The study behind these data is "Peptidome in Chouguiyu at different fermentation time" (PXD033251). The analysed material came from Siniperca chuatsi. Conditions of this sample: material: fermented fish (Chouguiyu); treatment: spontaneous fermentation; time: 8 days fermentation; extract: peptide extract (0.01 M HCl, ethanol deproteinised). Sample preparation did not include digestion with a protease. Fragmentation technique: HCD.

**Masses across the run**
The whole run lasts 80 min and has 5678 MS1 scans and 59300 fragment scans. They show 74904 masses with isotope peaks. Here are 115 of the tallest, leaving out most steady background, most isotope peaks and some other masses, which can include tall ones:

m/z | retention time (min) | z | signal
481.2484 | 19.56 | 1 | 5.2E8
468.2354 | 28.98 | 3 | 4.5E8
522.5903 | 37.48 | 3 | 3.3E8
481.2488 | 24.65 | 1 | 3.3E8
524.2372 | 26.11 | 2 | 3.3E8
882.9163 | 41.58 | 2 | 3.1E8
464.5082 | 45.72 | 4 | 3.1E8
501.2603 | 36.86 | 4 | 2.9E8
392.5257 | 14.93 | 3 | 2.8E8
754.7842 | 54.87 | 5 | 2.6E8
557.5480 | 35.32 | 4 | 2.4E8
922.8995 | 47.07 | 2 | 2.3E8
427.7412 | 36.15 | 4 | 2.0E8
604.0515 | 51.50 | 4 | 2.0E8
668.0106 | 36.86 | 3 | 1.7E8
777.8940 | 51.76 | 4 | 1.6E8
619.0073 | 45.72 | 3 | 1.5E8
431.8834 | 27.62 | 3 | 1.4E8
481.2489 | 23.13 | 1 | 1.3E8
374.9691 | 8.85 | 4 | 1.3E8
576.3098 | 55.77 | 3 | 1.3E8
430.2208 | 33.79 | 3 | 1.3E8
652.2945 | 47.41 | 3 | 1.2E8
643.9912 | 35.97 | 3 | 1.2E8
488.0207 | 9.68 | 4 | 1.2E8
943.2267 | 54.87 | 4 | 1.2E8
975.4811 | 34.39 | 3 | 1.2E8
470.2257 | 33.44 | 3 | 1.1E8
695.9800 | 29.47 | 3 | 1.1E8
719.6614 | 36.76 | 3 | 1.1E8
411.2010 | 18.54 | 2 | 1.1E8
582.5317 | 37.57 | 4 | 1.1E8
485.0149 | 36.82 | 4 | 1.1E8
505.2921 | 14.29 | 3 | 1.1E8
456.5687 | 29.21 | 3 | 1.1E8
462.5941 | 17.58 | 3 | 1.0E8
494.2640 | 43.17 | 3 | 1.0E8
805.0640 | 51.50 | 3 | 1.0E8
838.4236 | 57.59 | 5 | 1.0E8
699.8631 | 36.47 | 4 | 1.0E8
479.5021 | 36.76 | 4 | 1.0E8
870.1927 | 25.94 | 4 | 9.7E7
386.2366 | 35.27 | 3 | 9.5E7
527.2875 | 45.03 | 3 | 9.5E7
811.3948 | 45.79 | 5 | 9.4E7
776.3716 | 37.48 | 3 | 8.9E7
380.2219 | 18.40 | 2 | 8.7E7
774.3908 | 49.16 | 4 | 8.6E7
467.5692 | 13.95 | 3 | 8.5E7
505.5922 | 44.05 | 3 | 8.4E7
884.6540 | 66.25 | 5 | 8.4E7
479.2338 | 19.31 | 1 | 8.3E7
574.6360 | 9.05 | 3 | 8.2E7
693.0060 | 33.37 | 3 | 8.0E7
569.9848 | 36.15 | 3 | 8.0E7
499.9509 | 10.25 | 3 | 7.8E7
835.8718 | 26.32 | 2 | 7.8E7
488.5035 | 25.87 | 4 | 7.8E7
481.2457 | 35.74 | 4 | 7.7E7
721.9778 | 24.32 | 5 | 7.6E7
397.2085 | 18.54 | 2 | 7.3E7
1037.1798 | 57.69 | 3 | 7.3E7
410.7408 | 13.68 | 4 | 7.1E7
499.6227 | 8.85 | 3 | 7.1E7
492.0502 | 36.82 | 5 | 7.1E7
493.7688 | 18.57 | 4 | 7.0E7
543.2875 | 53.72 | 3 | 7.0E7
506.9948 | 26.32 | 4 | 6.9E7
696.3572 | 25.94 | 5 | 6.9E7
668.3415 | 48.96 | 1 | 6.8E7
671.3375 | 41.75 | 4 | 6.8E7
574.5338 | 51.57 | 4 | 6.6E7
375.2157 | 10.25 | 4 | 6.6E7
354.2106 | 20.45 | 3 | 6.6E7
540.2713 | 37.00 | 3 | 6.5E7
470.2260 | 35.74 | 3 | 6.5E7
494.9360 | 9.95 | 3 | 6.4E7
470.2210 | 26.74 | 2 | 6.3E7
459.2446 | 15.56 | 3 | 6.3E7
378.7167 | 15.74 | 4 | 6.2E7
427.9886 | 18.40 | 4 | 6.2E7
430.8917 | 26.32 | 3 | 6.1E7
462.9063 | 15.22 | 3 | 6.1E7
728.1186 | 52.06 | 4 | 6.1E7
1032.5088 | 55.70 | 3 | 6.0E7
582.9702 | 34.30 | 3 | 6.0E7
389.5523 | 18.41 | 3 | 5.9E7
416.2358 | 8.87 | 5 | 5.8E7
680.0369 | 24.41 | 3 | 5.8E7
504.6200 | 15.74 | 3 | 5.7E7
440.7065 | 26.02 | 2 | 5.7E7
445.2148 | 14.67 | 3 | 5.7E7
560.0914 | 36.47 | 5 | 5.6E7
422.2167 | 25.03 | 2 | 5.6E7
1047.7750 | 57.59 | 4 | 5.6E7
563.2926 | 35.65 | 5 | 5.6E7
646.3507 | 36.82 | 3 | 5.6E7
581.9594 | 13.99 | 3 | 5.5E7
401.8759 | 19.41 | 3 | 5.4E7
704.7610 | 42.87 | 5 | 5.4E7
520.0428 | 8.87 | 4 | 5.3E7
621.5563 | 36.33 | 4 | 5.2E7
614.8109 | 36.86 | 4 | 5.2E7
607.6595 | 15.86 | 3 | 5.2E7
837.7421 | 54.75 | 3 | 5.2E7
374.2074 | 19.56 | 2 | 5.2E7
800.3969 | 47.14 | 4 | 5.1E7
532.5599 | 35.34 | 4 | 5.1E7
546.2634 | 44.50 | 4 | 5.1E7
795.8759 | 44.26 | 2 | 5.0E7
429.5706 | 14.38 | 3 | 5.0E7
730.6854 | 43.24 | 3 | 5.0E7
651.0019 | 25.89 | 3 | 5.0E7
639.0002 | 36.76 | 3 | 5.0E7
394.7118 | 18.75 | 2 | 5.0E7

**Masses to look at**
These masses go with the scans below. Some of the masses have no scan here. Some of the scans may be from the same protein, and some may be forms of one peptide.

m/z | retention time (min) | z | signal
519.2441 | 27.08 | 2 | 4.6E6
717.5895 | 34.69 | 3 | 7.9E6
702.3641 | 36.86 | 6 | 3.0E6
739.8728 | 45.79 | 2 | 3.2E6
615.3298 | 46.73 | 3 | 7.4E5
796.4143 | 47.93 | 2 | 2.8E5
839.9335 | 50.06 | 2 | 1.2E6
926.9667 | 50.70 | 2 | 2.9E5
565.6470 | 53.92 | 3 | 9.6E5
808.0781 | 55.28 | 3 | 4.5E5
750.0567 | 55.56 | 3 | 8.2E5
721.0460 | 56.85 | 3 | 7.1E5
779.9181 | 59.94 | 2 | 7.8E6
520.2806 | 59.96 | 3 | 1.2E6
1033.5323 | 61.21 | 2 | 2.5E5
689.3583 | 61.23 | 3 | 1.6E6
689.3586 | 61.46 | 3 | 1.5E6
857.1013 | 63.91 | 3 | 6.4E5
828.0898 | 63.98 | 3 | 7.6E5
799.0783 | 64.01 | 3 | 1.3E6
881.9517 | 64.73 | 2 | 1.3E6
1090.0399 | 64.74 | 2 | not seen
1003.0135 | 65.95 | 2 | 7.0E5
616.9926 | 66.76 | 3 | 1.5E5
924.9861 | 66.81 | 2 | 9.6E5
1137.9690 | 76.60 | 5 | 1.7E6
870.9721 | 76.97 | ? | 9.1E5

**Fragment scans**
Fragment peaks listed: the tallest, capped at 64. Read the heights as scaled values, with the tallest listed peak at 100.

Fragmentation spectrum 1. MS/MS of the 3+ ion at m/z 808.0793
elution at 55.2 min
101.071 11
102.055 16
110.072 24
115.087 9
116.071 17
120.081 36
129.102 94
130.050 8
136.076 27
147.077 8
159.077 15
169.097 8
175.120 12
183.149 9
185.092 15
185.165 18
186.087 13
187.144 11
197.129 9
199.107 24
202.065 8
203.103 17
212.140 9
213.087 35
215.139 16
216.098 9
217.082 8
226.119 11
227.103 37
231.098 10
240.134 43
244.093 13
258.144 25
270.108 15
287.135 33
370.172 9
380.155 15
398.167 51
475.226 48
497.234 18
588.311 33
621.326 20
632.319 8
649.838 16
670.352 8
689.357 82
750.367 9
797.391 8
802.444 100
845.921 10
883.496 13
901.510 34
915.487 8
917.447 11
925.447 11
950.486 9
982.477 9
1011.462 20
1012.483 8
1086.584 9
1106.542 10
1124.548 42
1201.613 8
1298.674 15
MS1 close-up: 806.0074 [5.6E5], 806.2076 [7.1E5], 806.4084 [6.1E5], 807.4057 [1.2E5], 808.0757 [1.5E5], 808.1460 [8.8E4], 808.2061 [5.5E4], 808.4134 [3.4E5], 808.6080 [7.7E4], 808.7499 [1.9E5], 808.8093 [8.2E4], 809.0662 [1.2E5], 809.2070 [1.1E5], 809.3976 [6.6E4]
Ion assignments: 802.444: y7+ | 689.357: y6+ | 398.167: internal PDGQ | 475.226: y4+ | 240.134: internal EK-H2O | 1124.548: b10+ | 213.087: internal PD | 901.510: y8+ | 287.135: y2-NH3+ | 588.311: y5+ | 136.076: Imm-Y | 258.144: internal EK | 1011.462: b9+ | 497.234: b9-H2O++ | 215.139: internal IT | 649.838: y12++ | 102.055: Imm-E | 1298.674: y12+ | 270.108: internal PDG | 185.092: internal PD-CO | 883.496: y8-H2O+ | 186.087: internal GQ | 244.093: b3-H2O+ | 175.120: y1+ | 101.071: Imm-Q | 187.144: internal IT-CO | 1106.542: b10-H2O+ | 1086.584: y10+ | 197.129: internal IT-H2O | 632.319: b6+ | 147.077: a2+ | 1201.613: y11+
Best candidate: SSSLEKSYELPDGQVITIGNER
Certainty: very high
Competing matches: none

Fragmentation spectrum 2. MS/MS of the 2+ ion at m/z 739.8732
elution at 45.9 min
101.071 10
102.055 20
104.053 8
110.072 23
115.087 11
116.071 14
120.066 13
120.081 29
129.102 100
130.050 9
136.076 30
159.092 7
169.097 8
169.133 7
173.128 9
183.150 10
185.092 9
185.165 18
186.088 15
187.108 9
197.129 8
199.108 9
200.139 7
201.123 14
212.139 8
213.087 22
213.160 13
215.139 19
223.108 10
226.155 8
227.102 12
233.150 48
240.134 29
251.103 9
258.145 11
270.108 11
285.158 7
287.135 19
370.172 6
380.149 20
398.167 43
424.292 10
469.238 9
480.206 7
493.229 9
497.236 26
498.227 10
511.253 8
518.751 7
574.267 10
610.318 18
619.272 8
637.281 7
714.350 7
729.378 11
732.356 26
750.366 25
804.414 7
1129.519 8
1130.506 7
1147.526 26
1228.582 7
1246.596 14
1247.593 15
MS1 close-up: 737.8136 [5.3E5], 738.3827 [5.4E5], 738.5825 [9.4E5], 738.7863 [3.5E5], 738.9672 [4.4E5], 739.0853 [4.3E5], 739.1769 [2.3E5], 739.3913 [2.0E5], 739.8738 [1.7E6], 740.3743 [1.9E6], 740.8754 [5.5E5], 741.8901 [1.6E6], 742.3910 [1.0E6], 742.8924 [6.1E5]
Ion assignments: 233.150: y2+ | 398.167: internal PDGQ | 136.076: Imm-Y | 240.134: b2-H2O+ | 1147.526: b10+ | 732.356: b6-H2O+ | 497.236: internal PDGQV | 750.366: b6+ | 102.055: a1+ | 215.139: y2-H2O+ | 610.318: internal PDGQVI | 1247.593: b11+ M+1 | 1246.596: b11+ | 120.066: y1+ | 270.108: internal PDG | 729.378: y7+ | 258.145: b2+ | 101.071: Imm-Q | 574.267: b10++ | 493.229: internal SYEL | 619.272: b5-H2O+ | 1129.519: b10-H2O+ | 637.281: b5+ | 1130.506: b10-NH3+ | 1228.582: b11-H2O+ | 285.158: internal GQV
Best candidate: EKSYELPDGQVIT
Certainty: very high
Competing matches: none

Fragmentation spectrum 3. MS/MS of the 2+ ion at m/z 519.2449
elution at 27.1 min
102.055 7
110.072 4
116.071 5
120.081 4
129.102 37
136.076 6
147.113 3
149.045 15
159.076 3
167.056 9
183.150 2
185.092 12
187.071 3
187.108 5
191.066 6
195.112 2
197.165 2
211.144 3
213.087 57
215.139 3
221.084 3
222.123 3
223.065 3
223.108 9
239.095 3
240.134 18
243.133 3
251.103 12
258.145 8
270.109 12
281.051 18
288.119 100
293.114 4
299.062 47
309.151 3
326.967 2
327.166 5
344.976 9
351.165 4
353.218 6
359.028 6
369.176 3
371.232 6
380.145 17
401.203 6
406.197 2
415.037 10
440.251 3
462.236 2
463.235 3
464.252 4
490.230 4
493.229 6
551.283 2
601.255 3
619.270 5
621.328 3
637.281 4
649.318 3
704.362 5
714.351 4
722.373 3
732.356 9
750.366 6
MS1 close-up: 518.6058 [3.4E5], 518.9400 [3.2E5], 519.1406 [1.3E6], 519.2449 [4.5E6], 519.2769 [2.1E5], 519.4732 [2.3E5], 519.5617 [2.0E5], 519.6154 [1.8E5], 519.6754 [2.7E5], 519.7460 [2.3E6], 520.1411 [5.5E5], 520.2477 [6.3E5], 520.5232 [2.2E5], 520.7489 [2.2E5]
Relative to scan 2, this peptide measures about 441.26 Da lighter. The peaks in common include scan 2's b2+, b5+ and b6+. Shifted by that mass: that scan's y7+ to 288.119 (y3+ here).
Ion assignments: 288.119: y3+ | 240.134: b2-H2O+ | 380.145: internal SYE | 270.109: y3-H2O+ | 732.356: b6-H2O+ | 258.145: b2+ | 102.055: a1+ | 750.366: b6+ | 136.076: Imm-Y | 191.066: y2+ | 401.203: y4+ | 493.229: internal SYEL | 619.270: b5-H2O+ | 327.166: b3-H2O+ | 637.281: b5+ | 490.230: b4-H2O+ | 722.373: a6+ | 406.197: internal YEL
Best candidate: EKSYELPDG
Certainty: very high
Competing matches: none

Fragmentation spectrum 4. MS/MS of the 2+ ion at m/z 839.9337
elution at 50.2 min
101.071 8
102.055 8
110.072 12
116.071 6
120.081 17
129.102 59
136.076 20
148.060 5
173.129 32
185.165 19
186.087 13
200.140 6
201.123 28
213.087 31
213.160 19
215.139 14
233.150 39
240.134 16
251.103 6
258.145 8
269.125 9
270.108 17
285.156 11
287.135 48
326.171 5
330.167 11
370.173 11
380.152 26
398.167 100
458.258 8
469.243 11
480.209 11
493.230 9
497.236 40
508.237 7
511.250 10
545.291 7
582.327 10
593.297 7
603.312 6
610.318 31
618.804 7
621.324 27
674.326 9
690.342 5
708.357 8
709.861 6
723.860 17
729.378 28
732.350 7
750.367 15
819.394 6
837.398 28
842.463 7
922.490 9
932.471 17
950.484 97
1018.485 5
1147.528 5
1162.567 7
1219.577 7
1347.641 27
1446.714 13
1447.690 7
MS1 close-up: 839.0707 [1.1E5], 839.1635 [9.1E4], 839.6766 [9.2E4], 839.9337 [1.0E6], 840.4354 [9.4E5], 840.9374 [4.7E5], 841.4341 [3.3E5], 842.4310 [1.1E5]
Compared with scan 2, this peptide measures about 200.12 Da heavier. Recurring here: scan 2's y2+ and y7+. Moved by the same mass, divided by the ion's charge: that scan's b2+ to 458.258 (b4+ here), b5+ to 837.398 (b7+ here), b6+ to 950.484 (b8+ here), b10+ to 1347.641 (b12+ here), b10++ to 674.326 (b12++ here).
Ion assignments: 398.167: internal PDGQ | 950.484: b8+ | 497.236: internal PDGQV | 233.150: y2+ | 173.129: a2+ | 610.318: internal PDGQVI | 837.398: b7+ | 201.123: b2+ | 729.378: y7+ | 1347.641: b12+ | 136.076: Imm-Y | 270.108: internal PDG | 932.471: b8-H2O+ | 723.860: b13++ | 215.139: y2-H2O+ | 1446.714: b13+ | 330.167: b3+ | 285.156: internal GQV | 493.230: internal SYEL | 922.490: a8+ | 674.326: b12++ | 708.357: b6+ | 102.055: y1-H2O+ | 101.071: Imm-Q | 458.258: b4+ | 1162.567: b10+ | 508.237: internal EKSY | 1219.577: b11+ | 842.463: y8+ | 545.291: b5+ | 819.394: b7-H2O+ | 690.342: b6-H2O+ | 326.171: internal LPD
Best candidate: SLEKSYELPDGQVIT
Certainty: very high
Competing matches: none

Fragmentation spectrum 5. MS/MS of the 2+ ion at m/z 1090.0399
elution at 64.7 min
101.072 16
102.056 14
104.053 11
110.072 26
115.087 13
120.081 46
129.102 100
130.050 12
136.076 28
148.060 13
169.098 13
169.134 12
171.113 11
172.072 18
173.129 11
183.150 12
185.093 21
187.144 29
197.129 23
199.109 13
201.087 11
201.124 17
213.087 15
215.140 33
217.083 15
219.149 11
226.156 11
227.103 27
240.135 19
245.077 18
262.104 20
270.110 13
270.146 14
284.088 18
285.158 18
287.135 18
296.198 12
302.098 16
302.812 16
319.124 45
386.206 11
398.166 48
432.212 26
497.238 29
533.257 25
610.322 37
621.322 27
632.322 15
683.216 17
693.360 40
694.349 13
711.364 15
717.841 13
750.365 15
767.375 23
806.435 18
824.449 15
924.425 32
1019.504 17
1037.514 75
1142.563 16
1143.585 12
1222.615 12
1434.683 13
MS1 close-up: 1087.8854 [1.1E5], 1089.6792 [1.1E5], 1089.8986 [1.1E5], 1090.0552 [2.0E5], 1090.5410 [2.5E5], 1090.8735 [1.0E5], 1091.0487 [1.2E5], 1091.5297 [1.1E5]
Ion assignments: 1037.514: b9+ | 398.166: internal PDGQ | 319.124: y3+ | 610.322: internal PDGQVI | 924.425: b8+ | 497.238: internal PDGQV | 136.076: Imm-Y | 432.212: y4+ | 533.257: y5+ | 767.375: b14++ | 262.104: y2+ | 245.077: y2-NH3+ | 285.158: internal GQV | 1019.504: b9-H2O+ | 1142.563: y11+ | 101.072: Imm-Q | 302.098: y3-NH3+ | 632.322: b6+ | 270.146: b3-H2O+ | 102.056: Imm-E | 148.060: y1+ | 270.110: internal PDG | 717.841: b13++ | 1434.683: b13+ | 130.050: y1-H2O+ | 386.206: internal TIGN
Best candidate: SSLEKSYELPDGQVITIGNE
Certainty: very high
Competing matches: none

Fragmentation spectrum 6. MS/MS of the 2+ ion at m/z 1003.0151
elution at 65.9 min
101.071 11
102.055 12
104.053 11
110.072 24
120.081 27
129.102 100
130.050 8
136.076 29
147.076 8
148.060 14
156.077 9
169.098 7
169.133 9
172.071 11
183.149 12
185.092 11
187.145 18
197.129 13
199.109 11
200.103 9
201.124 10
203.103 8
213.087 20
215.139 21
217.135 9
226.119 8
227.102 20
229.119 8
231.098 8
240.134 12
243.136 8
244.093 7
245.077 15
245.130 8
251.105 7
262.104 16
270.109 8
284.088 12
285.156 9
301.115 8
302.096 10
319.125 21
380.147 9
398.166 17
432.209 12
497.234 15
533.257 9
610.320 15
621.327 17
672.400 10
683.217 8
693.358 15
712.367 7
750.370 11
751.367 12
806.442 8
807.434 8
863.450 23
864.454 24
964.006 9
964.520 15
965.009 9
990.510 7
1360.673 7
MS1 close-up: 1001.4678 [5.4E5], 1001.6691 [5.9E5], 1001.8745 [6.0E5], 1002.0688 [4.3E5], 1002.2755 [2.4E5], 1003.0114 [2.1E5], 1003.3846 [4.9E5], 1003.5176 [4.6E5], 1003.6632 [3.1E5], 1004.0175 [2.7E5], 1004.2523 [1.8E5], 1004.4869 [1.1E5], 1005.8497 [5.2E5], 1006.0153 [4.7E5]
Against scan 5, the neutral mass is about 174.05 Da lighter. The peaks in common include that scan's y1+, y2+, y3+, y4+ and y5+. Shifted by that mass: scan 5's b8+ to 750.370 (b6+ here), b9+ to 863.450 (b7+ here).
Ion assignments: 136.076: Imm-Y | 864.454: b7+ M+1 | 863.450: b7+ | 215.139: a2+ | 319.125: y3+ | 621.327: b5+ | 398.166: internal PDGQ | 262.104: y2+ | 610.320: internal PDGQVI | 245.077: y2-NH3+ | 497.234: internal PDGQV | 148.060: y1+ | 102.055: Imm-E | 432.209: y4+ | 750.370: b6+ | 101.071: Imm-Q | 302.096: y3-NH3+ | 285.156: internal GQV | 533.257: y5+ | 380.147: internal SYE | 301.115: y3-H2O+ | 130.050: y1-H2O+ | 243.136: b2+ | 270.109: internal PDG | 244.093: y2-H2O+
Best candidate: LEKSYELPDGQVITIGNE
Certainty: very high
Competing matches: none

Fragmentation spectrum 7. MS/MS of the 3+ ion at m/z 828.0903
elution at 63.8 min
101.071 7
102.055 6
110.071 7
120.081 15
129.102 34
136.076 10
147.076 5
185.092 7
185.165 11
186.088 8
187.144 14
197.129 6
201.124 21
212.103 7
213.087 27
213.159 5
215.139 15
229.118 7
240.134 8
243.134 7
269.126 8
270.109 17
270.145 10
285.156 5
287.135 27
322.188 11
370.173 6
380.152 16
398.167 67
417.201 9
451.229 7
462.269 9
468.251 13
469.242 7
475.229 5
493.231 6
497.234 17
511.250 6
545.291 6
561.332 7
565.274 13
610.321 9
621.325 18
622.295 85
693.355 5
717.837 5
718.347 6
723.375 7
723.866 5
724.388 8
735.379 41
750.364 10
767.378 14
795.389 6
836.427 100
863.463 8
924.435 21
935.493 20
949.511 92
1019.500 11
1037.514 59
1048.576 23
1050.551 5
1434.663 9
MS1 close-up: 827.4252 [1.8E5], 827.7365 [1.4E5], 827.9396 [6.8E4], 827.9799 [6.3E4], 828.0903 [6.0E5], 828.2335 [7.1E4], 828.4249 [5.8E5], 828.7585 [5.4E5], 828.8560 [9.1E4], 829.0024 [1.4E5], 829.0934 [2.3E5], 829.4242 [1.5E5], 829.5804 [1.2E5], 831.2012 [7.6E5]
Relative to scan 5, the neutral mass is about 303.18 Da heavier. The peaks in common include that scan's b8+, b9+, b13+, b13++ and b14++. Moved by the same mass: scan 5's y2+ to 565.274 (y4+ here), y3+ to 622.295 (y5+ here), y4+ to 735.379 (y6+ here), y5+ to 836.427 (y7+ here).
Ion assignments: 836.427: y7+ | 949.511: y8+ | 622.295: y5+ | 398.167: internal PDGQ | 1037.514: b9+ | 735.379: y6+ | 213.087: internal PD | 1048.576: y9+ | 201.124: internal SL | 924.435: b8+ | 497.234: internal PDGQV | 270.109: internal PDG | 120.081: Imm-F | 215.139: internal IT | 767.378: b14++ | 187.144: internal IT-CO | 565.274: y4+ | 322.188: y2+ | 1019.500: b9-H2O+ | 185.165: internal VI-CO | 136.076: Imm-Y | 270.145: b3-H2O+ | 1434.663: b13+ | 610.321: internal PDGQVI | 417.201: b4+ | 186.088: internal GQ | 723.375: y13++ | 185.092: internal PD-CO | 101.071: Imm-Q | 243.134: internal LE | 451.229: y3+ | 795.389: b7+ | 493.231: internal SYEL | 102.055: Imm-E | 718.347: y6-NH3+ | 545.291: b5+ | 197.129: internal IT-H2O | 285.156: internal GQV | 147.076: a2+ | 213.159: internal VI | 717.837: b13++
Best candidate: SSLEKSYELPDGQVITIGNERF
Certainty: very high
Competing matches: none

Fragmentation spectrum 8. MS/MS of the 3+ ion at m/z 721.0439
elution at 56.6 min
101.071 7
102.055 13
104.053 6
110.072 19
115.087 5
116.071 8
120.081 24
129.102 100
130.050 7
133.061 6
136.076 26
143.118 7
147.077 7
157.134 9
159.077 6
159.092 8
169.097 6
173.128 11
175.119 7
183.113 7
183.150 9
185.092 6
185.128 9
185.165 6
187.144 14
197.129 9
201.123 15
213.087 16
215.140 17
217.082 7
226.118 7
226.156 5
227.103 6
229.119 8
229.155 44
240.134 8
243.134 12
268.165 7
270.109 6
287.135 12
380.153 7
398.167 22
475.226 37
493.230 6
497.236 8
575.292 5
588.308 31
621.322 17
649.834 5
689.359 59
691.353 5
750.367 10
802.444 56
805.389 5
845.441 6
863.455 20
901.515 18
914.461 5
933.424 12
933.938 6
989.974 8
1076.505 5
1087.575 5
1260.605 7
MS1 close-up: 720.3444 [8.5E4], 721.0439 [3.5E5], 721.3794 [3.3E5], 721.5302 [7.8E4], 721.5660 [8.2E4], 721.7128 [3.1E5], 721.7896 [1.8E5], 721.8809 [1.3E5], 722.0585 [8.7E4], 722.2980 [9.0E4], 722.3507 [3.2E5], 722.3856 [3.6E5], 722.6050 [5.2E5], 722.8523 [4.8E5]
Compared with scan 6, the neutral mass is about 156.09 Da heavier. The peaks in common include that scan's b2+, b5+, b6+ and b7+. Shifted by that mass: that scan's y3+ to 475.226 (y4+ here), y4+ to 588.308 (y5+ here), y5+ to 689.359 (y6+ here).
Ion assignments: 689.359: y6+ | 802.444: y7+ | 475.226: y4+ | 588.308: y5+ | 136.076: Imm-Y | 398.167: internal PDGQ | 863.455: b7+ | 901.515: y8+ | 215.140: a2+ | 621.322: b5+ | 102.055: Imm-E | 243.134: b2+ | 287.135: y2-NH3+ | 750.367: b6+ | 497.236: internal PDGQV | 101.071: Imm-Q | 1260.605: b11+ | 175.119: y1+ | 845.441: b7-H2O+ | 493.230: internal SYEL | 270.109: internal PDG | 649.834: y12++
Best candidate: LEKSYELPDGQVITIGNER
Certainty: very high
Competing matches: none

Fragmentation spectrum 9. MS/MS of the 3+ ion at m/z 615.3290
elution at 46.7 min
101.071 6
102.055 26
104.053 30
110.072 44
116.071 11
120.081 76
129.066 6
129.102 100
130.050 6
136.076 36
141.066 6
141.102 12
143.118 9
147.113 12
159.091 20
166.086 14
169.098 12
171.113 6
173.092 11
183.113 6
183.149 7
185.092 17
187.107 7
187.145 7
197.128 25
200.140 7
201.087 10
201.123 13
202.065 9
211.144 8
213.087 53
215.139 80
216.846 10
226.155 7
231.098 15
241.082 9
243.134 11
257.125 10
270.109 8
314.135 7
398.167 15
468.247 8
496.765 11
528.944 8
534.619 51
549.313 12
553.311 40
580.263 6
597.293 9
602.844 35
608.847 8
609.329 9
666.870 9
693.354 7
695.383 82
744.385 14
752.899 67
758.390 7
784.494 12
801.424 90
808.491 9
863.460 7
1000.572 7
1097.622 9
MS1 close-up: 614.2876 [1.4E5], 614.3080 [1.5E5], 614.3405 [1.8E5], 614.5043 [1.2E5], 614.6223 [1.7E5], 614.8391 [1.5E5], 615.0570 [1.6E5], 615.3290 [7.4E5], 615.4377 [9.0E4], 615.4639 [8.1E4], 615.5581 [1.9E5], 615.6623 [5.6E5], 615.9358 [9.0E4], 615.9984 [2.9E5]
Ion assignments: 801.424: y14++ | 695.383: y12++ | 215.139: a2+ | 120.081: Imm-F | 752.899: y13++ | 213.087: internal PD | 534.619: y14+++ | 553.311: y9++ | 602.844: y10++ | 102.055: a1+ | 185.092: internal PD-CO | 398.167: internal PDGQ | 744.385: y13-NH3++ | 496.765: y8++ | 243.134: b2+ | 609.329: precursor-H2O+++ | 666.870: y11++ | 143.118: internal IG-CO | 270.109: internal PDG | 211.144: internal LP | 183.149: internal LP-CO | 101.071: Imm-Q | 171.113: internal IG
Best candidate: ELPDGQVITIGNERFR
Certainty: high
Competing matches: none

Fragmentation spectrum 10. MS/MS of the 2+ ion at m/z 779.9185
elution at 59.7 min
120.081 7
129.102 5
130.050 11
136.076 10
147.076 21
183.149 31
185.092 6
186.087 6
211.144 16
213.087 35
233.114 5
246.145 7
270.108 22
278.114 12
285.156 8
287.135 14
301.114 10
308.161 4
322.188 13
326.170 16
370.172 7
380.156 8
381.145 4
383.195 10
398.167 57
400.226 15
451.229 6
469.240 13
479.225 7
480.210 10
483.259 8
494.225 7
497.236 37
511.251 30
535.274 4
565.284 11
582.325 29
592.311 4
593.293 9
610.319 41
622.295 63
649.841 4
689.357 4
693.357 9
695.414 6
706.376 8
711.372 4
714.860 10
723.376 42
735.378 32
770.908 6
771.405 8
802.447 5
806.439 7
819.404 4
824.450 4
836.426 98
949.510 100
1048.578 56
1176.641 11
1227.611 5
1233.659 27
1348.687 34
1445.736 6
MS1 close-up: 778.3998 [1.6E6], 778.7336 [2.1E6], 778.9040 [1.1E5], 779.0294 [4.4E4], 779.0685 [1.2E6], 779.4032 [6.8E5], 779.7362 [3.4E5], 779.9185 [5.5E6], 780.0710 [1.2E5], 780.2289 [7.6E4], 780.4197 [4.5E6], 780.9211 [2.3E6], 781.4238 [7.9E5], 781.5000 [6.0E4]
Against scan 7, this peptide measures about 923.43 Da lighter. Shared peaks include that scan's y2+, y3+, y5+, y6+, y7+, y8+, y9+ and y13++.
Ion assignments: 949.510: y8+ | 836.426: y7+ | 622.295: y5+ | 398.167: internal PDGQ | 1048.578: y9+ | 723.376: y13++ | 610.319: b6+ | 497.236: internal PDGQV | 213.087: internal PD | 1348.687: y12+ | 735.378: y6+ | 183.149: a2+ | 511.251: b5+ | 582.325: a6+ | 1233.659: y11+ | 270.108: internal PDG | 326.170: b3+ | 211.144: b2+ | 322.188: y2+ | 1176.641: y10+ | 301.114: internal DGQ | 714.860: y13-NH3++ | 383.195: b4+ | 593.293: b6-NH3+ | 483.259: a5+ | 285.156: internal GQV | 771.405: precursor-NH3++ | 706.376: b7-NH3+ | 120.081: Imm-F | 494.225: b5-NH3+ | 806.439: b8-H2O+ | 185.092: internal PD-CO | 186.087: internal GQ | 770.908: precursor-H2O++ | 1445.736: y13+ | 451.229: y3+ | 824.450: b8+ | 819.404: y7-NH3+ | 592.311: b6-H2O+ | 308.161: b3-H2O+
Best candidate: LPDGQVITIGNERF
Certainty: very high
Competing matches: none

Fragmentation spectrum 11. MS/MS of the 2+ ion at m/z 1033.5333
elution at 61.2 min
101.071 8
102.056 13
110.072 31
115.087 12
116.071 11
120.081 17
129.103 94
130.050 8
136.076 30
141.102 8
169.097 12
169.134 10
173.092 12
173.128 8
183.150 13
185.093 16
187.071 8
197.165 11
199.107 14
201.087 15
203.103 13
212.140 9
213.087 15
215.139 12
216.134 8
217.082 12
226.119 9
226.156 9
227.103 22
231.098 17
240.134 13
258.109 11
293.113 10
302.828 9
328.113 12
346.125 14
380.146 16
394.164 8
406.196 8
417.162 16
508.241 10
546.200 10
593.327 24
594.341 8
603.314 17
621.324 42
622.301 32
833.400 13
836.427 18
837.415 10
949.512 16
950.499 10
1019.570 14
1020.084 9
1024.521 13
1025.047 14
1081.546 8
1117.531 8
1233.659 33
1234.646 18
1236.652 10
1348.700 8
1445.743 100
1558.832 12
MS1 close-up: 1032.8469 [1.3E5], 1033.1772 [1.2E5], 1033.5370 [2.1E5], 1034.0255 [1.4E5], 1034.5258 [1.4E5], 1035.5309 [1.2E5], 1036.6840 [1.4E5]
Relative to scan 7, this peptide measures about 416.20 Da lighter. The peaks in common include scan 7's y5+, y7+ and y8+. Shifted by that mass: scan 7's b8+ to 508.241 (b4+ here), b9+ to 621.324 (b5+ here).
Ion assignments: 1445.743: y13+ | 621.324: b5+ | 1233.659: y11+ | 622.301: y5+ | 136.076: Imm-Y | 593.327: a5+ | 836.427: y7+ | 120.081: Imm-F | 603.314: b5-H2O+ | 380.146: internal SYE | 949.512: y8+ | 199.107: b2-NH3+ | 1024.521: precursor-H2O++ | 102.056: Imm-E | 833.400: b7+ | 1558.832: y14+ | 508.241: b4+ | 406.196: internal YEL | 101.071: Imm-Q | 1348.700: y12+ | 1117.531: b10+ | 216.134: b2+
Best candidate: KSYELPDGQVITIGNERF
Certainty: high
Competing matches: none

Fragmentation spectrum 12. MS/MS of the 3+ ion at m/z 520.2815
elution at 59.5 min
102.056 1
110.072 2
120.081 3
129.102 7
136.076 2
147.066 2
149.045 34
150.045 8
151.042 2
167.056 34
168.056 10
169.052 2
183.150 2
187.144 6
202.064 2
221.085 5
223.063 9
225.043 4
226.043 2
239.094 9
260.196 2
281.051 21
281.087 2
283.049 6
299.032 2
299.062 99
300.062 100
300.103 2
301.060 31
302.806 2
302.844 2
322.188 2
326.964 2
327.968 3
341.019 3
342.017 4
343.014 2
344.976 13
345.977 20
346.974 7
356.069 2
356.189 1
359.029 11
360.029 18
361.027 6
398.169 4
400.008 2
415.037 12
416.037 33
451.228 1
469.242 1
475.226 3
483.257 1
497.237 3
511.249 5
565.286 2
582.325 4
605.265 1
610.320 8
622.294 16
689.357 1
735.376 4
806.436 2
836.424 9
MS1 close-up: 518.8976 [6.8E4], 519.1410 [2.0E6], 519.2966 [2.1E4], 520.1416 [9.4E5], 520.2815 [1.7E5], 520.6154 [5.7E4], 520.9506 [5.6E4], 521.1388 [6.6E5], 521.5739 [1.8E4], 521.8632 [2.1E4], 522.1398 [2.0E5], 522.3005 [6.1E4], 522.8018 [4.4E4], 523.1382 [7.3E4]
Same neutral mass as scan 10, in a different charge state and at about the same time. Shared peaks include that scan's b5+, b6+, y2+, y3+, y5+, y6+ and y7+.
Ion assignments: 622.294: y5+ | 836.424: y7+ | 610.320: b6+ | 511.249: b5+ | 582.325: a6+ | 735.376: y6+ | 120.081: Imm-F | 183.150: a2+ | 322.188: y2+ | 806.436: b8-H2O+ | 102.056: Imm-E | 483.257: a5+ | 451.228: y3+ | 605.265: y5-NH3+
Best candidate: LPDGQVITIGNERF
Certainty: high
Competing matches: none

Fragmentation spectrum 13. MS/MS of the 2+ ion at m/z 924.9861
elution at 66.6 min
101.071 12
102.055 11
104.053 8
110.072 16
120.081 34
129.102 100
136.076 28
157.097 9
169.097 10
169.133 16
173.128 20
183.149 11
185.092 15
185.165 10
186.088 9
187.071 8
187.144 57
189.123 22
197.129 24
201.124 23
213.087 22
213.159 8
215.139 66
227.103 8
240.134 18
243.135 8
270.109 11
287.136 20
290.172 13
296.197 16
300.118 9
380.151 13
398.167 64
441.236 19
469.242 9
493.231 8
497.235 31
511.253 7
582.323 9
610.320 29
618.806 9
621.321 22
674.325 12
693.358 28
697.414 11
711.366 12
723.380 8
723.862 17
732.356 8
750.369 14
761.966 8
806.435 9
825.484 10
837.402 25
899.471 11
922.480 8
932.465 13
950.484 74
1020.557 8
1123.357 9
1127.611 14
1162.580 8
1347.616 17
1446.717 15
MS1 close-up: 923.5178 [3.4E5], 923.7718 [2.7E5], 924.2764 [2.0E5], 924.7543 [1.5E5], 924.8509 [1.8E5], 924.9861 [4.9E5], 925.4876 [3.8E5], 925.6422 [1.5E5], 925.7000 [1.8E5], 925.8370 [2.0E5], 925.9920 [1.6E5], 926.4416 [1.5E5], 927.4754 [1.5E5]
Relative to scan 4, the neutral mass is about 170.10 Da heavier. Shared peaks include scan 4's b2+, b7+, b8+, b10+, b12++, b13+ and b13++. Moved by the same mass: that scan's y7+ to 899.471 (y9+ here).
Ion assignments: 950.484: b8+ | 398.167: internal PDGQ | 497.235: internal PDGQV | 610.320: internal PDGQVI | 136.076: Imm-Y | 837.402: b7+ | 201.124: b2+ | 189.123: y2+ | 173.128: a2+ | 441.236: b4-NH3+ | 723.862: b13++ | 1446.717: b13+ | 290.172: y3+ | 932.465: b8-H2O+ | 674.325: b12++ | 101.071: Imm-Q | 899.471: y9+ | 102.055: Imm-E | 270.109: internal PDG | 493.231: internal SYEL | 1162.580: b10+
Best candidate: SLEKSYELPDGQVITIG
Certainty: very high
Competing matches: none

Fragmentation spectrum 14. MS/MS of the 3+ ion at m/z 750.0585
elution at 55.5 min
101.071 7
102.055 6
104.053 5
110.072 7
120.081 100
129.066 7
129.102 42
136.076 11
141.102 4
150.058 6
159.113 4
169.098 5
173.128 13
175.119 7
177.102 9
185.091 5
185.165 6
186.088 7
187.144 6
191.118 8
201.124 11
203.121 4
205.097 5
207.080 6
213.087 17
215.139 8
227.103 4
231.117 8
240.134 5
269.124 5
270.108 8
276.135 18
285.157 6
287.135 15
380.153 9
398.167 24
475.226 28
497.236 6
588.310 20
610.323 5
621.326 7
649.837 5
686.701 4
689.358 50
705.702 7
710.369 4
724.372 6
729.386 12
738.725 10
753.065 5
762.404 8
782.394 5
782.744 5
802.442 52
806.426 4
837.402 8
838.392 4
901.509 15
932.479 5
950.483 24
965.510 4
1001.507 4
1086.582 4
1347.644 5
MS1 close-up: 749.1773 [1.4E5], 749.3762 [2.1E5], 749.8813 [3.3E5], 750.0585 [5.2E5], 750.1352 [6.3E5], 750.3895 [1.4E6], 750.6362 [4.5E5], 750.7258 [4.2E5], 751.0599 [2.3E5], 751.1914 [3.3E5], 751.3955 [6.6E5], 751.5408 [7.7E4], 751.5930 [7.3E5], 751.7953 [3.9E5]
Relative to scan 8, this peptide measures about 87.04 Da heavier. Shared peaks include that scan's y1+, y4+, y5+, y6+, y7+, y8+ and y12++. Moved by the same mass: scan 8's b6+ to 837.402 (b7+ here), b7+ to 950.483 (b8+ here), b11+ to 1347.644 (b12+ here).
Ion assignments: 802.442: y7+ | 689.358: y6+ | 475.226: y4+ | 398.167: internal PDGQ | 950.483: b8+ | 588.310: y5+ | 287.135: y2-NH3+ | 901.509: y8+ | 173.128: a2+ | 201.124: b2+ | 136.076: Imm-Y | 837.402: b7+ | 270.108: internal PDG | 175.119: y1+ | 101.071: Imm-Q | 497.236: internal PDGQV | 102.055: Imm-E | 285.157: internal GQV | 649.837: y12++ | 932.479: b8-H2O+ | 1347.644: b12+ | 610.323: internal PDGQVI | 1086.582: y10+
Best candidate: SLEKSYELPDGQVITIGNER
Certainty: very high
Competing matches: none

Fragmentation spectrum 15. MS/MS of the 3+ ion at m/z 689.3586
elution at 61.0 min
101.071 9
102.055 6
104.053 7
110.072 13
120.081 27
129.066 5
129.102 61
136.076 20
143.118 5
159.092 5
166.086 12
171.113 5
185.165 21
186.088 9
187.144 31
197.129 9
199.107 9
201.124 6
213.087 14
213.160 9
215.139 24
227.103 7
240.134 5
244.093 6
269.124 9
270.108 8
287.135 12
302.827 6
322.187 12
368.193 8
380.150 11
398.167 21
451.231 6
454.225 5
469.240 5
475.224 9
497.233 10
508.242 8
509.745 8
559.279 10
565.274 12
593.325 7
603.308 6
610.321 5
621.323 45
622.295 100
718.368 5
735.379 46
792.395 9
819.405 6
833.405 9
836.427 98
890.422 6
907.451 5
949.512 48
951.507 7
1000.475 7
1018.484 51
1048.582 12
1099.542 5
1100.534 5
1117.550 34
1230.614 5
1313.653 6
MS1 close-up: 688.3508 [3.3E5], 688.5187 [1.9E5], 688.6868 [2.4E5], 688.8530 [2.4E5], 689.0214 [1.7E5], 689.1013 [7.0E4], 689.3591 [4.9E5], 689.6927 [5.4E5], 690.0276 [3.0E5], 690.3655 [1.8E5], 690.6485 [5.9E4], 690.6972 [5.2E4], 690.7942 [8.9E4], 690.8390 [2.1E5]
The same neutral mass as scan 11, in a different charge state and at about the same time. Recurring here: scan 11's b4+, b5+, b7+, b10+, y5+, y7+ and y8+.
Ion assignments: 622.295: y5+ | 836.427: y7+ | 1018.484: b9+ | 949.512: y8+ | 735.379: y6+ | 621.323: b5+ | 1117.550: b10+ | 187.144: internal IT-CO | 120.081: Imm-F | 215.139: internal IT | 398.167: internal PDGQ | 185.165: internal VI-CO | 136.076: Imm-Y | 213.087: internal PD | 1048.582: y9+ | 565.274: y4+ | 166.086: y1+ | 322.187: y2+ | 559.279: b10++ | 497.233: internal PDGQV | 186.088: internal GQ | 199.107: b2-NH3+ | 101.071: Imm-Q | 213.160: internal VI | 833.405: b7+ | 197.129: internal IT-H2O | 508.242: b4+ | 509.745: b9++ | 270.108: internal PDG | 368.193: y6++ | 1000.475: b9-H2O+ | 593.325: a5+ | 102.055: Imm-E | 603.308: b5-H2O+ | 244.093: internal NE | 451.231: y3+ | 890.422: b8+ | 819.405: y7-NH3+ | 1100.534: b10-NH3+ | 143.118: internal IG-CO | 610.321: internal PDGQVI | 171.113: internal IG | 1099.542: b10-H2O+
Best candidate: KSYELPDGQVITIGNERF
Certainty: very high
Competing matches: none

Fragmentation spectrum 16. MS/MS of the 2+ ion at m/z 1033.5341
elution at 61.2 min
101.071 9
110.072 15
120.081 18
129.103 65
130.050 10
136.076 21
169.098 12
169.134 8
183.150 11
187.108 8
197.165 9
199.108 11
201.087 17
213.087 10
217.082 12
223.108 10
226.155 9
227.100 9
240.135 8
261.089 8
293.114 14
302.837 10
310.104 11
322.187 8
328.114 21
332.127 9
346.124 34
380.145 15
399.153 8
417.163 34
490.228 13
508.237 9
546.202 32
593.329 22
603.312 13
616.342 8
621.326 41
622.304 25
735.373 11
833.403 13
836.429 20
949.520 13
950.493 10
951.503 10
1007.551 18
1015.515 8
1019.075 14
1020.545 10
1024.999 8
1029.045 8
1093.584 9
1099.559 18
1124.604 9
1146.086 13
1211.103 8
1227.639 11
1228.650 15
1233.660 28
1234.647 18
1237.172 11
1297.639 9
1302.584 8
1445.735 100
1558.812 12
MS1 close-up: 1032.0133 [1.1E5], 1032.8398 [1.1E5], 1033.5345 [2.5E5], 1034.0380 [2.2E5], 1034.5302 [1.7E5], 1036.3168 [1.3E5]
Same neutral mass as scan 15, in a different charge state and at about the same time. The peaks in common include scan 15's b4+, b5+, b7+, y2+, y5+, y6+, y7+ and y8+.
Ion assignments: 1445.735: y13+ | 621.326: b5+ | 1233.660: y11+ | 622.304: y5+ | 593.329: a5+ | 136.076: Imm-Y | 836.429: y7+ | 1099.559: b10-H2O+ | 120.081: Imm-F | 380.145: internal SYE | 603.312: b5-H2O+ | 833.403: b7+ | 490.228: b4-H2O+ | 949.520: y8+ | 1558.812: y14+ | 735.373: y6+ | 199.108: b2-NH3+ | 508.237: b4+ | 101.071: Imm-Q | 322.187: y2+ | 1024.999: precursor-NH3++
Best candidate: KSYELPDGQVITIGNERF
Certainty: high
Competing matches: none

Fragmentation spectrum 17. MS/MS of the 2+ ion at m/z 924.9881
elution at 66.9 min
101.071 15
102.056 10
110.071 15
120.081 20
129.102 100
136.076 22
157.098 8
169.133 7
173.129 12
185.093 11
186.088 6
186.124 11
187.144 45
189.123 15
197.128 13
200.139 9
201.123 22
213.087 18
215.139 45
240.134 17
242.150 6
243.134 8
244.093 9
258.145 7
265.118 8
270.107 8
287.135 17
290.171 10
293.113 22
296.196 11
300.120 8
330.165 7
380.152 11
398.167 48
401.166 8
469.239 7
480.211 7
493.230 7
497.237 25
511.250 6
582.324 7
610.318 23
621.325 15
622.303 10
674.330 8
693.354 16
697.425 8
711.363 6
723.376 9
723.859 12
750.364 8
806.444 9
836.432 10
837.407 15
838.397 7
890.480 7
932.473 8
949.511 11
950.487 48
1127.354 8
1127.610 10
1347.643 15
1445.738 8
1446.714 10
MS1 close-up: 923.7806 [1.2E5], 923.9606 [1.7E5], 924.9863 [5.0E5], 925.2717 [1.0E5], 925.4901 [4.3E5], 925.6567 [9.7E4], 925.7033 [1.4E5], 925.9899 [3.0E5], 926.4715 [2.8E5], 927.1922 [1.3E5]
The same precursor as scan 13 and at about the same time. Recurring here: scan 13's b2+, b7+, b8+, b12++, b13+, b13++, y2+ and y3+.
Ion assignments: 398.167: internal PDGQ | 950.487: b8+ | 497.237: internal PDGQV | 610.318: internal PDGQVI | 136.076: Imm-Y | 201.123: b2+ | 101.071: Imm-Q | 189.123: y2+ | 1347.643: b12+ | 837.407: b7+ | 173.129: a2+ | 723.859: b13++ | 102.056: Imm-E | 1446.714: b13+ | 290.171: y3+ | 674.330: b12++ | 270.107: internal PDG | 932.473: b8-H2O+ | 330.165: b3+ | 493.230: internal SYEL
Best candidate: SLEKSYELPDGQVITIG
Certainty: very high
Competing matches: none

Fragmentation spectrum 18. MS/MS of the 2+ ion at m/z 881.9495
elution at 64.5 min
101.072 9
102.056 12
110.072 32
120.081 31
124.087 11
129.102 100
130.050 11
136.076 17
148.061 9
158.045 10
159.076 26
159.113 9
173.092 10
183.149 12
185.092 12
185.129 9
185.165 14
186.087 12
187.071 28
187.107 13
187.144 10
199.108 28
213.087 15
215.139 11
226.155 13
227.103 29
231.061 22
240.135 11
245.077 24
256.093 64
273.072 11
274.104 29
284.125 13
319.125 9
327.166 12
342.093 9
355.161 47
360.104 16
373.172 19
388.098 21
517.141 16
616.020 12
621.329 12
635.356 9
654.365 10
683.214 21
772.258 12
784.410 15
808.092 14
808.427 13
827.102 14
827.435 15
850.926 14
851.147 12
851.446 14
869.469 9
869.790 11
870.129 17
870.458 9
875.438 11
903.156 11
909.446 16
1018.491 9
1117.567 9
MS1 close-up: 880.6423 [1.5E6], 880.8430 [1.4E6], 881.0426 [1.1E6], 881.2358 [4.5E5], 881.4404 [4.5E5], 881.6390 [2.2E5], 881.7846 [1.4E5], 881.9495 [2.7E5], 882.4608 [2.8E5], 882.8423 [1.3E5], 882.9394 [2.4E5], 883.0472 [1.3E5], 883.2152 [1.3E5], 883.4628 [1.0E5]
Relative to scan 6, this peptide measures about 242.13 Da lighter. Shared peaks include that scan's y1+ and y3+. Shifted by that mass: scan 6's b7+ to 621.329 (b5+ here).
Ion assignments: 199.108: b2-NH3+ | 245.077: y2-NH3+ | 136.076: Imm-Y | 808.427: b15++ | 102.056: Imm-E | 621.329: b5+ | 130.050: y1-H2O+ | 319.125: y3+ | 101.072: Imm-Q | 1018.491: b9+ | 148.061: y1+ | 1117.567: b10+
Best candidate: KSYELPDGQVITIGNE
Certainty: moderate
Competing matches: none

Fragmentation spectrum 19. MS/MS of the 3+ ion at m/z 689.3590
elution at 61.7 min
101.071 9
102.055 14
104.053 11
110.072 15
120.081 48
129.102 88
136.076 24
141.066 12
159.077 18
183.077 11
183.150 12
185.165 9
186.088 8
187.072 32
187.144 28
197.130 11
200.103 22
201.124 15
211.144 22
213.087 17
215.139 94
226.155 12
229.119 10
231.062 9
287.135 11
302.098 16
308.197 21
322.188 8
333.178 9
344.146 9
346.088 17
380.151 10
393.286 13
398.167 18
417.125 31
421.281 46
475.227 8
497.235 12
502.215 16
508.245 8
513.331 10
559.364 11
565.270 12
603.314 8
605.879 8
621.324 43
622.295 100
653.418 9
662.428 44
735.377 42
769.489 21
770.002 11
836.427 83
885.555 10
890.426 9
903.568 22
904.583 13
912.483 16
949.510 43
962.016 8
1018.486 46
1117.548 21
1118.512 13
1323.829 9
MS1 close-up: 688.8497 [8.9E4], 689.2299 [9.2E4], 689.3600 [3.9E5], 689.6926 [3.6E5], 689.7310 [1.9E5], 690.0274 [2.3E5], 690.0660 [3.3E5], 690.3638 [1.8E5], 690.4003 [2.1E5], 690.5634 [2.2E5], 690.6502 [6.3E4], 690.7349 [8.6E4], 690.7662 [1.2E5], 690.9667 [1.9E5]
Same precursor as scan 15. Shared peaks include that scan's b9+, b10+, y2+, y4+, y5+, y6+, y7+ and y8+.
Ion assignments: 622.295: y5+ | 836.427: y7+ | 120.081: Imm-F | 1018.486: b9+ | 621.324: b5+ | 949.510: y8+ | 735.377: y6+ | 136.076: Imm-Y | 1117.548: b10+ | 398.167: internal PDGQ | 102.055: Imm-E | 565.270: y4+ | 497.235: internal PDGQV | 101.071: Imm-Q | 890.426: b8+ | 603.314: b5-H2O+ | 508.245: b4+ | 322.188: y2+
Best candidate: KSYELPDGQVITIGNERF
Certainty: very high
Competing matches: none

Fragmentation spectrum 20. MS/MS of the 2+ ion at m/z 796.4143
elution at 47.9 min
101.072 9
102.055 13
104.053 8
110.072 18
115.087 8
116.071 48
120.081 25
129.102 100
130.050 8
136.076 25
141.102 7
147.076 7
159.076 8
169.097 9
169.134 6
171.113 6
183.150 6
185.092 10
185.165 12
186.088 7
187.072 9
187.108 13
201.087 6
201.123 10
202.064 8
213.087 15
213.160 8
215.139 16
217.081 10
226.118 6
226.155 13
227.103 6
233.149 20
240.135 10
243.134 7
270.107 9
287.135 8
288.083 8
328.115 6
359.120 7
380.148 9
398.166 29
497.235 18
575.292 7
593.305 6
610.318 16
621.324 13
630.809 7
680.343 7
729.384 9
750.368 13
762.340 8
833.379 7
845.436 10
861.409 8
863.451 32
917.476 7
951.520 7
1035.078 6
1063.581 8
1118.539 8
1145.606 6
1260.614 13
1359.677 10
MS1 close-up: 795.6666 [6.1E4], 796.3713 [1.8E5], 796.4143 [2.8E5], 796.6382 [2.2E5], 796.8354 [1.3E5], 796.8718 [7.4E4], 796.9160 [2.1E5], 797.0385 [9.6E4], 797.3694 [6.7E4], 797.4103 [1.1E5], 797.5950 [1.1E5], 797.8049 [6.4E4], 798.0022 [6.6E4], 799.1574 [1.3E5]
Against scan 4, the neutral mass is about 87.04 Da lighter. The peaks in common include scan 4's y2+ and y7+. Moved by the same mass: that scan's b3+ to 243.134 (b2+ here), b6+ to 621.324 (b5+ here), b7+ to 750.368 (b6+ here), b8+ to 863.451 (b7+ here), b12+ to 1260.614 (b11+ here).
Ion assignments: 863.451: b7+ | 398.166: internal PDGQ | 136.076: Imm-Y | 233.149: y2+ | 497.235: internal PDGQV | 215.139: a2+ | 610.318: internal PDGQVI | 102.055: y1-H2O+ | 750.368: b6+ | 1260.614: b11+ | 621.324: b5+ | 1359.677: b12+ | 845.436: b7-H2O+ | 729.384: y7+ | 380.148: internal SYE | 270.107: internal PDG | 101.072: Imm-Q | 630.809: b11++ | 680.343: b12++ | 243.134: b2+
Best candidate: LEKSYELPDGQVIT
Certainty: high
Competing matches: none

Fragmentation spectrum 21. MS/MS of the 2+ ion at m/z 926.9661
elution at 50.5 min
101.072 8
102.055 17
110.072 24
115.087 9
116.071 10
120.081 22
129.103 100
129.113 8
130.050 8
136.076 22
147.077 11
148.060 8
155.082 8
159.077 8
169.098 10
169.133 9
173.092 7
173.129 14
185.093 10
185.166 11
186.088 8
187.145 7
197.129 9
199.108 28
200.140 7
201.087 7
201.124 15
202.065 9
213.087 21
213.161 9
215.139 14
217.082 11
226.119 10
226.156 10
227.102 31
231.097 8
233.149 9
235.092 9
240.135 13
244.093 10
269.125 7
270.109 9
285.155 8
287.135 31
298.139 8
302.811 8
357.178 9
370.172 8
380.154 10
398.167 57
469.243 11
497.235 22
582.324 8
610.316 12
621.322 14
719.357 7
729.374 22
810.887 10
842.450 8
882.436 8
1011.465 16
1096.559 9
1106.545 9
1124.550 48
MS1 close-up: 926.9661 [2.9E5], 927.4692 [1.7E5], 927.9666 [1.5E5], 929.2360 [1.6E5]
Against scan 4, the neutral mass is about 174.06 Da heavier. Recurring here: that scan's y2+, y7+ and y8+. Moved by the same mass, divided by the ion's charge: scan 4's b5+ to 719.357 (b7+ here), b6+ to 882.436 (b8+ here), b7+ to 1011.465 (b9+ here), b8+ to 1124.550 (b10+ here), b13++ to 810.887 (b15++ here).
Ion assignments: 398.167: internal PDGQ | 1124.550: b10+ | 729.374: y7+ | 136.076: Imm-Y | 497.235: b9-H2O++ | 102.055: y1-H2O+ | 1011.465: b9+ | 215.139: y2-H2O+ | 610.316: internal PDGQVI | 147.077: a2+ | 810.887: b15++ | 244.093: b3-H2O+ | 270.109: internal PDG | 233.149: y2+ | 1106.545: b10-H2O+ | 357.178: b4-H2O+ | 882.436: b8+ | 842.450: y8+ | 285.155: internal GQV | 101.072: Imm-Q | 719.357: b7+
Best candidate: SSSLEKSYELPDGQVIT
Certainty: high
Competing matches: none

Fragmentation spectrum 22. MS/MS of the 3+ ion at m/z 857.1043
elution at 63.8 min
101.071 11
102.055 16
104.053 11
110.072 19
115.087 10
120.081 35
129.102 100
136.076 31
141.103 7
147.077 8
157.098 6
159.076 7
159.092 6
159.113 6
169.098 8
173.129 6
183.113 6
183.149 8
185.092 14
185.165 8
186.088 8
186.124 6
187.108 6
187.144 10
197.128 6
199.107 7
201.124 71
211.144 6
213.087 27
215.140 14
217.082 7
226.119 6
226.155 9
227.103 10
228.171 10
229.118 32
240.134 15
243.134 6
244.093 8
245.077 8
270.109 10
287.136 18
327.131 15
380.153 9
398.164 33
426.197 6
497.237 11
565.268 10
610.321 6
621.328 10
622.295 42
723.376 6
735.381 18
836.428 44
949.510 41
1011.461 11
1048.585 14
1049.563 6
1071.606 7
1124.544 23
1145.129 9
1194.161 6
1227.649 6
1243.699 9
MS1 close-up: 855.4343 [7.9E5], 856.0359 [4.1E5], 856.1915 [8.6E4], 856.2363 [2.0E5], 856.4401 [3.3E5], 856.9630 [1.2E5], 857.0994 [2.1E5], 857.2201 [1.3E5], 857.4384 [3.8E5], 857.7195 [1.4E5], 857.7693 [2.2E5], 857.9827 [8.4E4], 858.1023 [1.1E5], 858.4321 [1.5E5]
Relative to scan 7, this peptide measures about 87.04 Da heavier. The peaks in common include scan 7's y4+, y5+, y6+, y7+, y8+, y9+ and y13++. Shifted by that mass: scan 7's b8+ to 1011.461 (b9+ here), b9+ to 1124.544 (b10+ here).
Ion assignments: 836.428: y7+ | 622.295: y5+ | 949.510: y8+ | 120.081: Imm-F | 136.076: Imm-Y | 1124.544: b10+ | 735.381: y6+ | 102.055: Imm-E | 1048.585: y9+ | 1011.461: b9+ | 101.071: Imm-Q | 497.237: b9-H2O++ | 270.109: internal PDG | 565.268: y4+ | 244.093: b3-H2O+ | 147.077: a2+ | 226.119: y3++ | 610.321: internal PDGQVI | 723.376: y13++
Best candidate: SSSLEKSYELPDGQVITIGNERF
Certainty: high
Competing matches: none

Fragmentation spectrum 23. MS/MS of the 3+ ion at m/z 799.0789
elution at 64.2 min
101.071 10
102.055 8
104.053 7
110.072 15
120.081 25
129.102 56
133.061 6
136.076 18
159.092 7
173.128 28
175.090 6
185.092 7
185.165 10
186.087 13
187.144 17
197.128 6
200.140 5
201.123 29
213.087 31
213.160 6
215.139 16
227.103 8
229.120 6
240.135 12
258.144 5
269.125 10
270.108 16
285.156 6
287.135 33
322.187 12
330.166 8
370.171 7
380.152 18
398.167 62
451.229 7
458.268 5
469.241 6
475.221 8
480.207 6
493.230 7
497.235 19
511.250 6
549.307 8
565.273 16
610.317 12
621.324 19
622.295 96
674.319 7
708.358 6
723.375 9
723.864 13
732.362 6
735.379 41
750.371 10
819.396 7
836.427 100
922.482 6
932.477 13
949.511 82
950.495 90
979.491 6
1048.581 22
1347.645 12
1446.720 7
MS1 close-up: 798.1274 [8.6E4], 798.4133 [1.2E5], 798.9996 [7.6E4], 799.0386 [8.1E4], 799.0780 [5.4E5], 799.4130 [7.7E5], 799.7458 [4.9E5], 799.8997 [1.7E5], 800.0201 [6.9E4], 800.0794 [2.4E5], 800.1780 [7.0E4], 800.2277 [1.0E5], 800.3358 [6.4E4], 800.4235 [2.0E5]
Relative to scan 7, the neutral mass is about 87.03 Da lighter. The peaks in common include scan 7's y3+, y4+, y5+, y6+, y7+, y8+, y9+ and y13++. Moved by the same mass, divided by the ion's charge: that scan's b4+ to 330.166 (b3+ here), b7+ to 708.358 (b6+ here), b13+ to 1347.645 (b12+ here), b14++ to 723.864 (b13++ here).
Ion assignments: 836.427: y7+ | 622.295: y5+ | 949.511: y8+ | 398.167: internal PDGQ | 735.379: y6+ | 213.087: internal PD | 201.123: b2+ | 173.128: a2+ | 120.081: Imm-F | 1048.581: y9+ | 497.235: internal PDGQV | 136.076: Imm-Y | 187.144: internal IT-CO | 215.139: internal IT | 565.273: y4+ | 270.108: internal PDG | 186.087: internal GQ | 723.864: b13++ | 932.477: b8-H2O+ | 1347.645: b12+ | 610.317: internal PDGQVI | 240.135: internal EK-H2O | 322.187: y2+ | 185.165: internal VI-CO | 101.071: Imm-Q | 723.375: y13++ | 330.166: b3+ | 102.055: Imm-E | 819.396: b7-H2O+ | 451.229: y3+ | 185.092: internal PD-CO | 493.230: internal SYEL | 1446.720: b13+ | 213.160: internal VI | 285.156: internal GQV | 197.128: internal IT-H2O | 708.358: b6+ | 258.144: internal EK
Best candidate: SLEKSYELPDGQVITIGNERF
Certainty: very high
Competing matches: none

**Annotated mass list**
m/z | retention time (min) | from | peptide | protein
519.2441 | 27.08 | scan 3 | EKSYELPDG | Skeletal muscle alpha-actin (Q6TKP3)
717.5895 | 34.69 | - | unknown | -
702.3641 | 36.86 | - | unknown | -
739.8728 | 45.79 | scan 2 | EKSYELPDGQVIT | Skeletal muscle alpha-actin (Q6TKP3)
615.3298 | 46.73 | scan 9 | ELPDGQVITIGNERFR | Skeletal muscle alpha-actin (Q6TKP3)
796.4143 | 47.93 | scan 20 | LEKSYELPDGQVIT | Skeletal muscle alpha-actin (Q6TKP3)
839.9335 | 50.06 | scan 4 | SLEKSYELPDGQVIT | Skeletal muscle alpha-actin (Q6TKP3)
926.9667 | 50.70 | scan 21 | SSSLEKSYELPDGQVIT | Skeletal muscle alpha-actin (Q6TKP3)
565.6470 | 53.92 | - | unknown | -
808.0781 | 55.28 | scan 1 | SSSLEKSYELPDGQVITIGNER | Skeletal muscle alpha-actin (Q6TKP3)
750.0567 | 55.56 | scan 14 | SLEKSYELPDGQVITIGNER | Skeletal muscle alpha-actin (Q6TKP3)
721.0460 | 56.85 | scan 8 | LEKSYELPDGQVITIGNER | Skeletal muscle alpha-actin (Q6TKP3)
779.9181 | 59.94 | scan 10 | LPDGQVITIGNERF | Skeletal muscle alpha-actin (Q6TKP3)
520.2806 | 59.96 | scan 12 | LPDGQVITIGNERF | Skeletal muscle alpha-actin (Q6TKP3)
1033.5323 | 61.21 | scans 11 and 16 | KSYELPDGQVITIGNERF | Skeletal muscle alpha-actin (Q6TKP3)
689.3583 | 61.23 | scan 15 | KSYELPDGQVITIGNERF | Skeletal muscle alpha-actin (Q6TKP3)
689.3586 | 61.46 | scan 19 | KSYELPDGQVITIGNERF | Skeletal muscle alpha-actin (Q6TKP3)
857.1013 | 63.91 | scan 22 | SSSLEKSYELPDGQVITIGNERF | Skeletal muscle alpha-actin (Q6TKP3)
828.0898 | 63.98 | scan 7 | SSLEKSYELPDGQVITIGNERF | Skeletal muscle alpha-actin (Q6TKP3)
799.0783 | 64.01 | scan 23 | SLEKSYELPDGQVITIGNERF | Skeletal muscle alpha-actin (Q6TKP3)
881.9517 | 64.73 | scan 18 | KSYELPDGQVITIGNE (uncertain) | Skeletal muscle alpha-actin (Q6TKP3), if the peptide is right
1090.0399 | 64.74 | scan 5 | SSLEKSYELPDGQVITIGNE | Skeletal muscle alpha-actin (Q6TKP3)
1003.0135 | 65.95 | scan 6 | LEKSYELPDGQVITIGNE | Skeletal muscle alpha-actin (Q6TKP3)
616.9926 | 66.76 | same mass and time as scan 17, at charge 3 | SLEKSYELPDGQVITIG | Skeletal muscle alpha-actin (Q6TKP3)
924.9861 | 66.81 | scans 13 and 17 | SLEKSYELPDGQVITIG | Skeletal muscle alpha-actin (Q6TKP3)
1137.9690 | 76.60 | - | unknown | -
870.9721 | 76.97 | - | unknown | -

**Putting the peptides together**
- Scans 1, 2, 3, 4, 5, 6, 7, 8, 9, 10, 11, 12, 13, 14, 15, 16, 17, 19, 20, 21, 22 and 23: 17 peptides of Skeletal muscle alpha-actin (Q6TKP3, Siniperca chuatsi). These scans cover residues 235-258 of its 377 residues. Scan 18 may belong here too.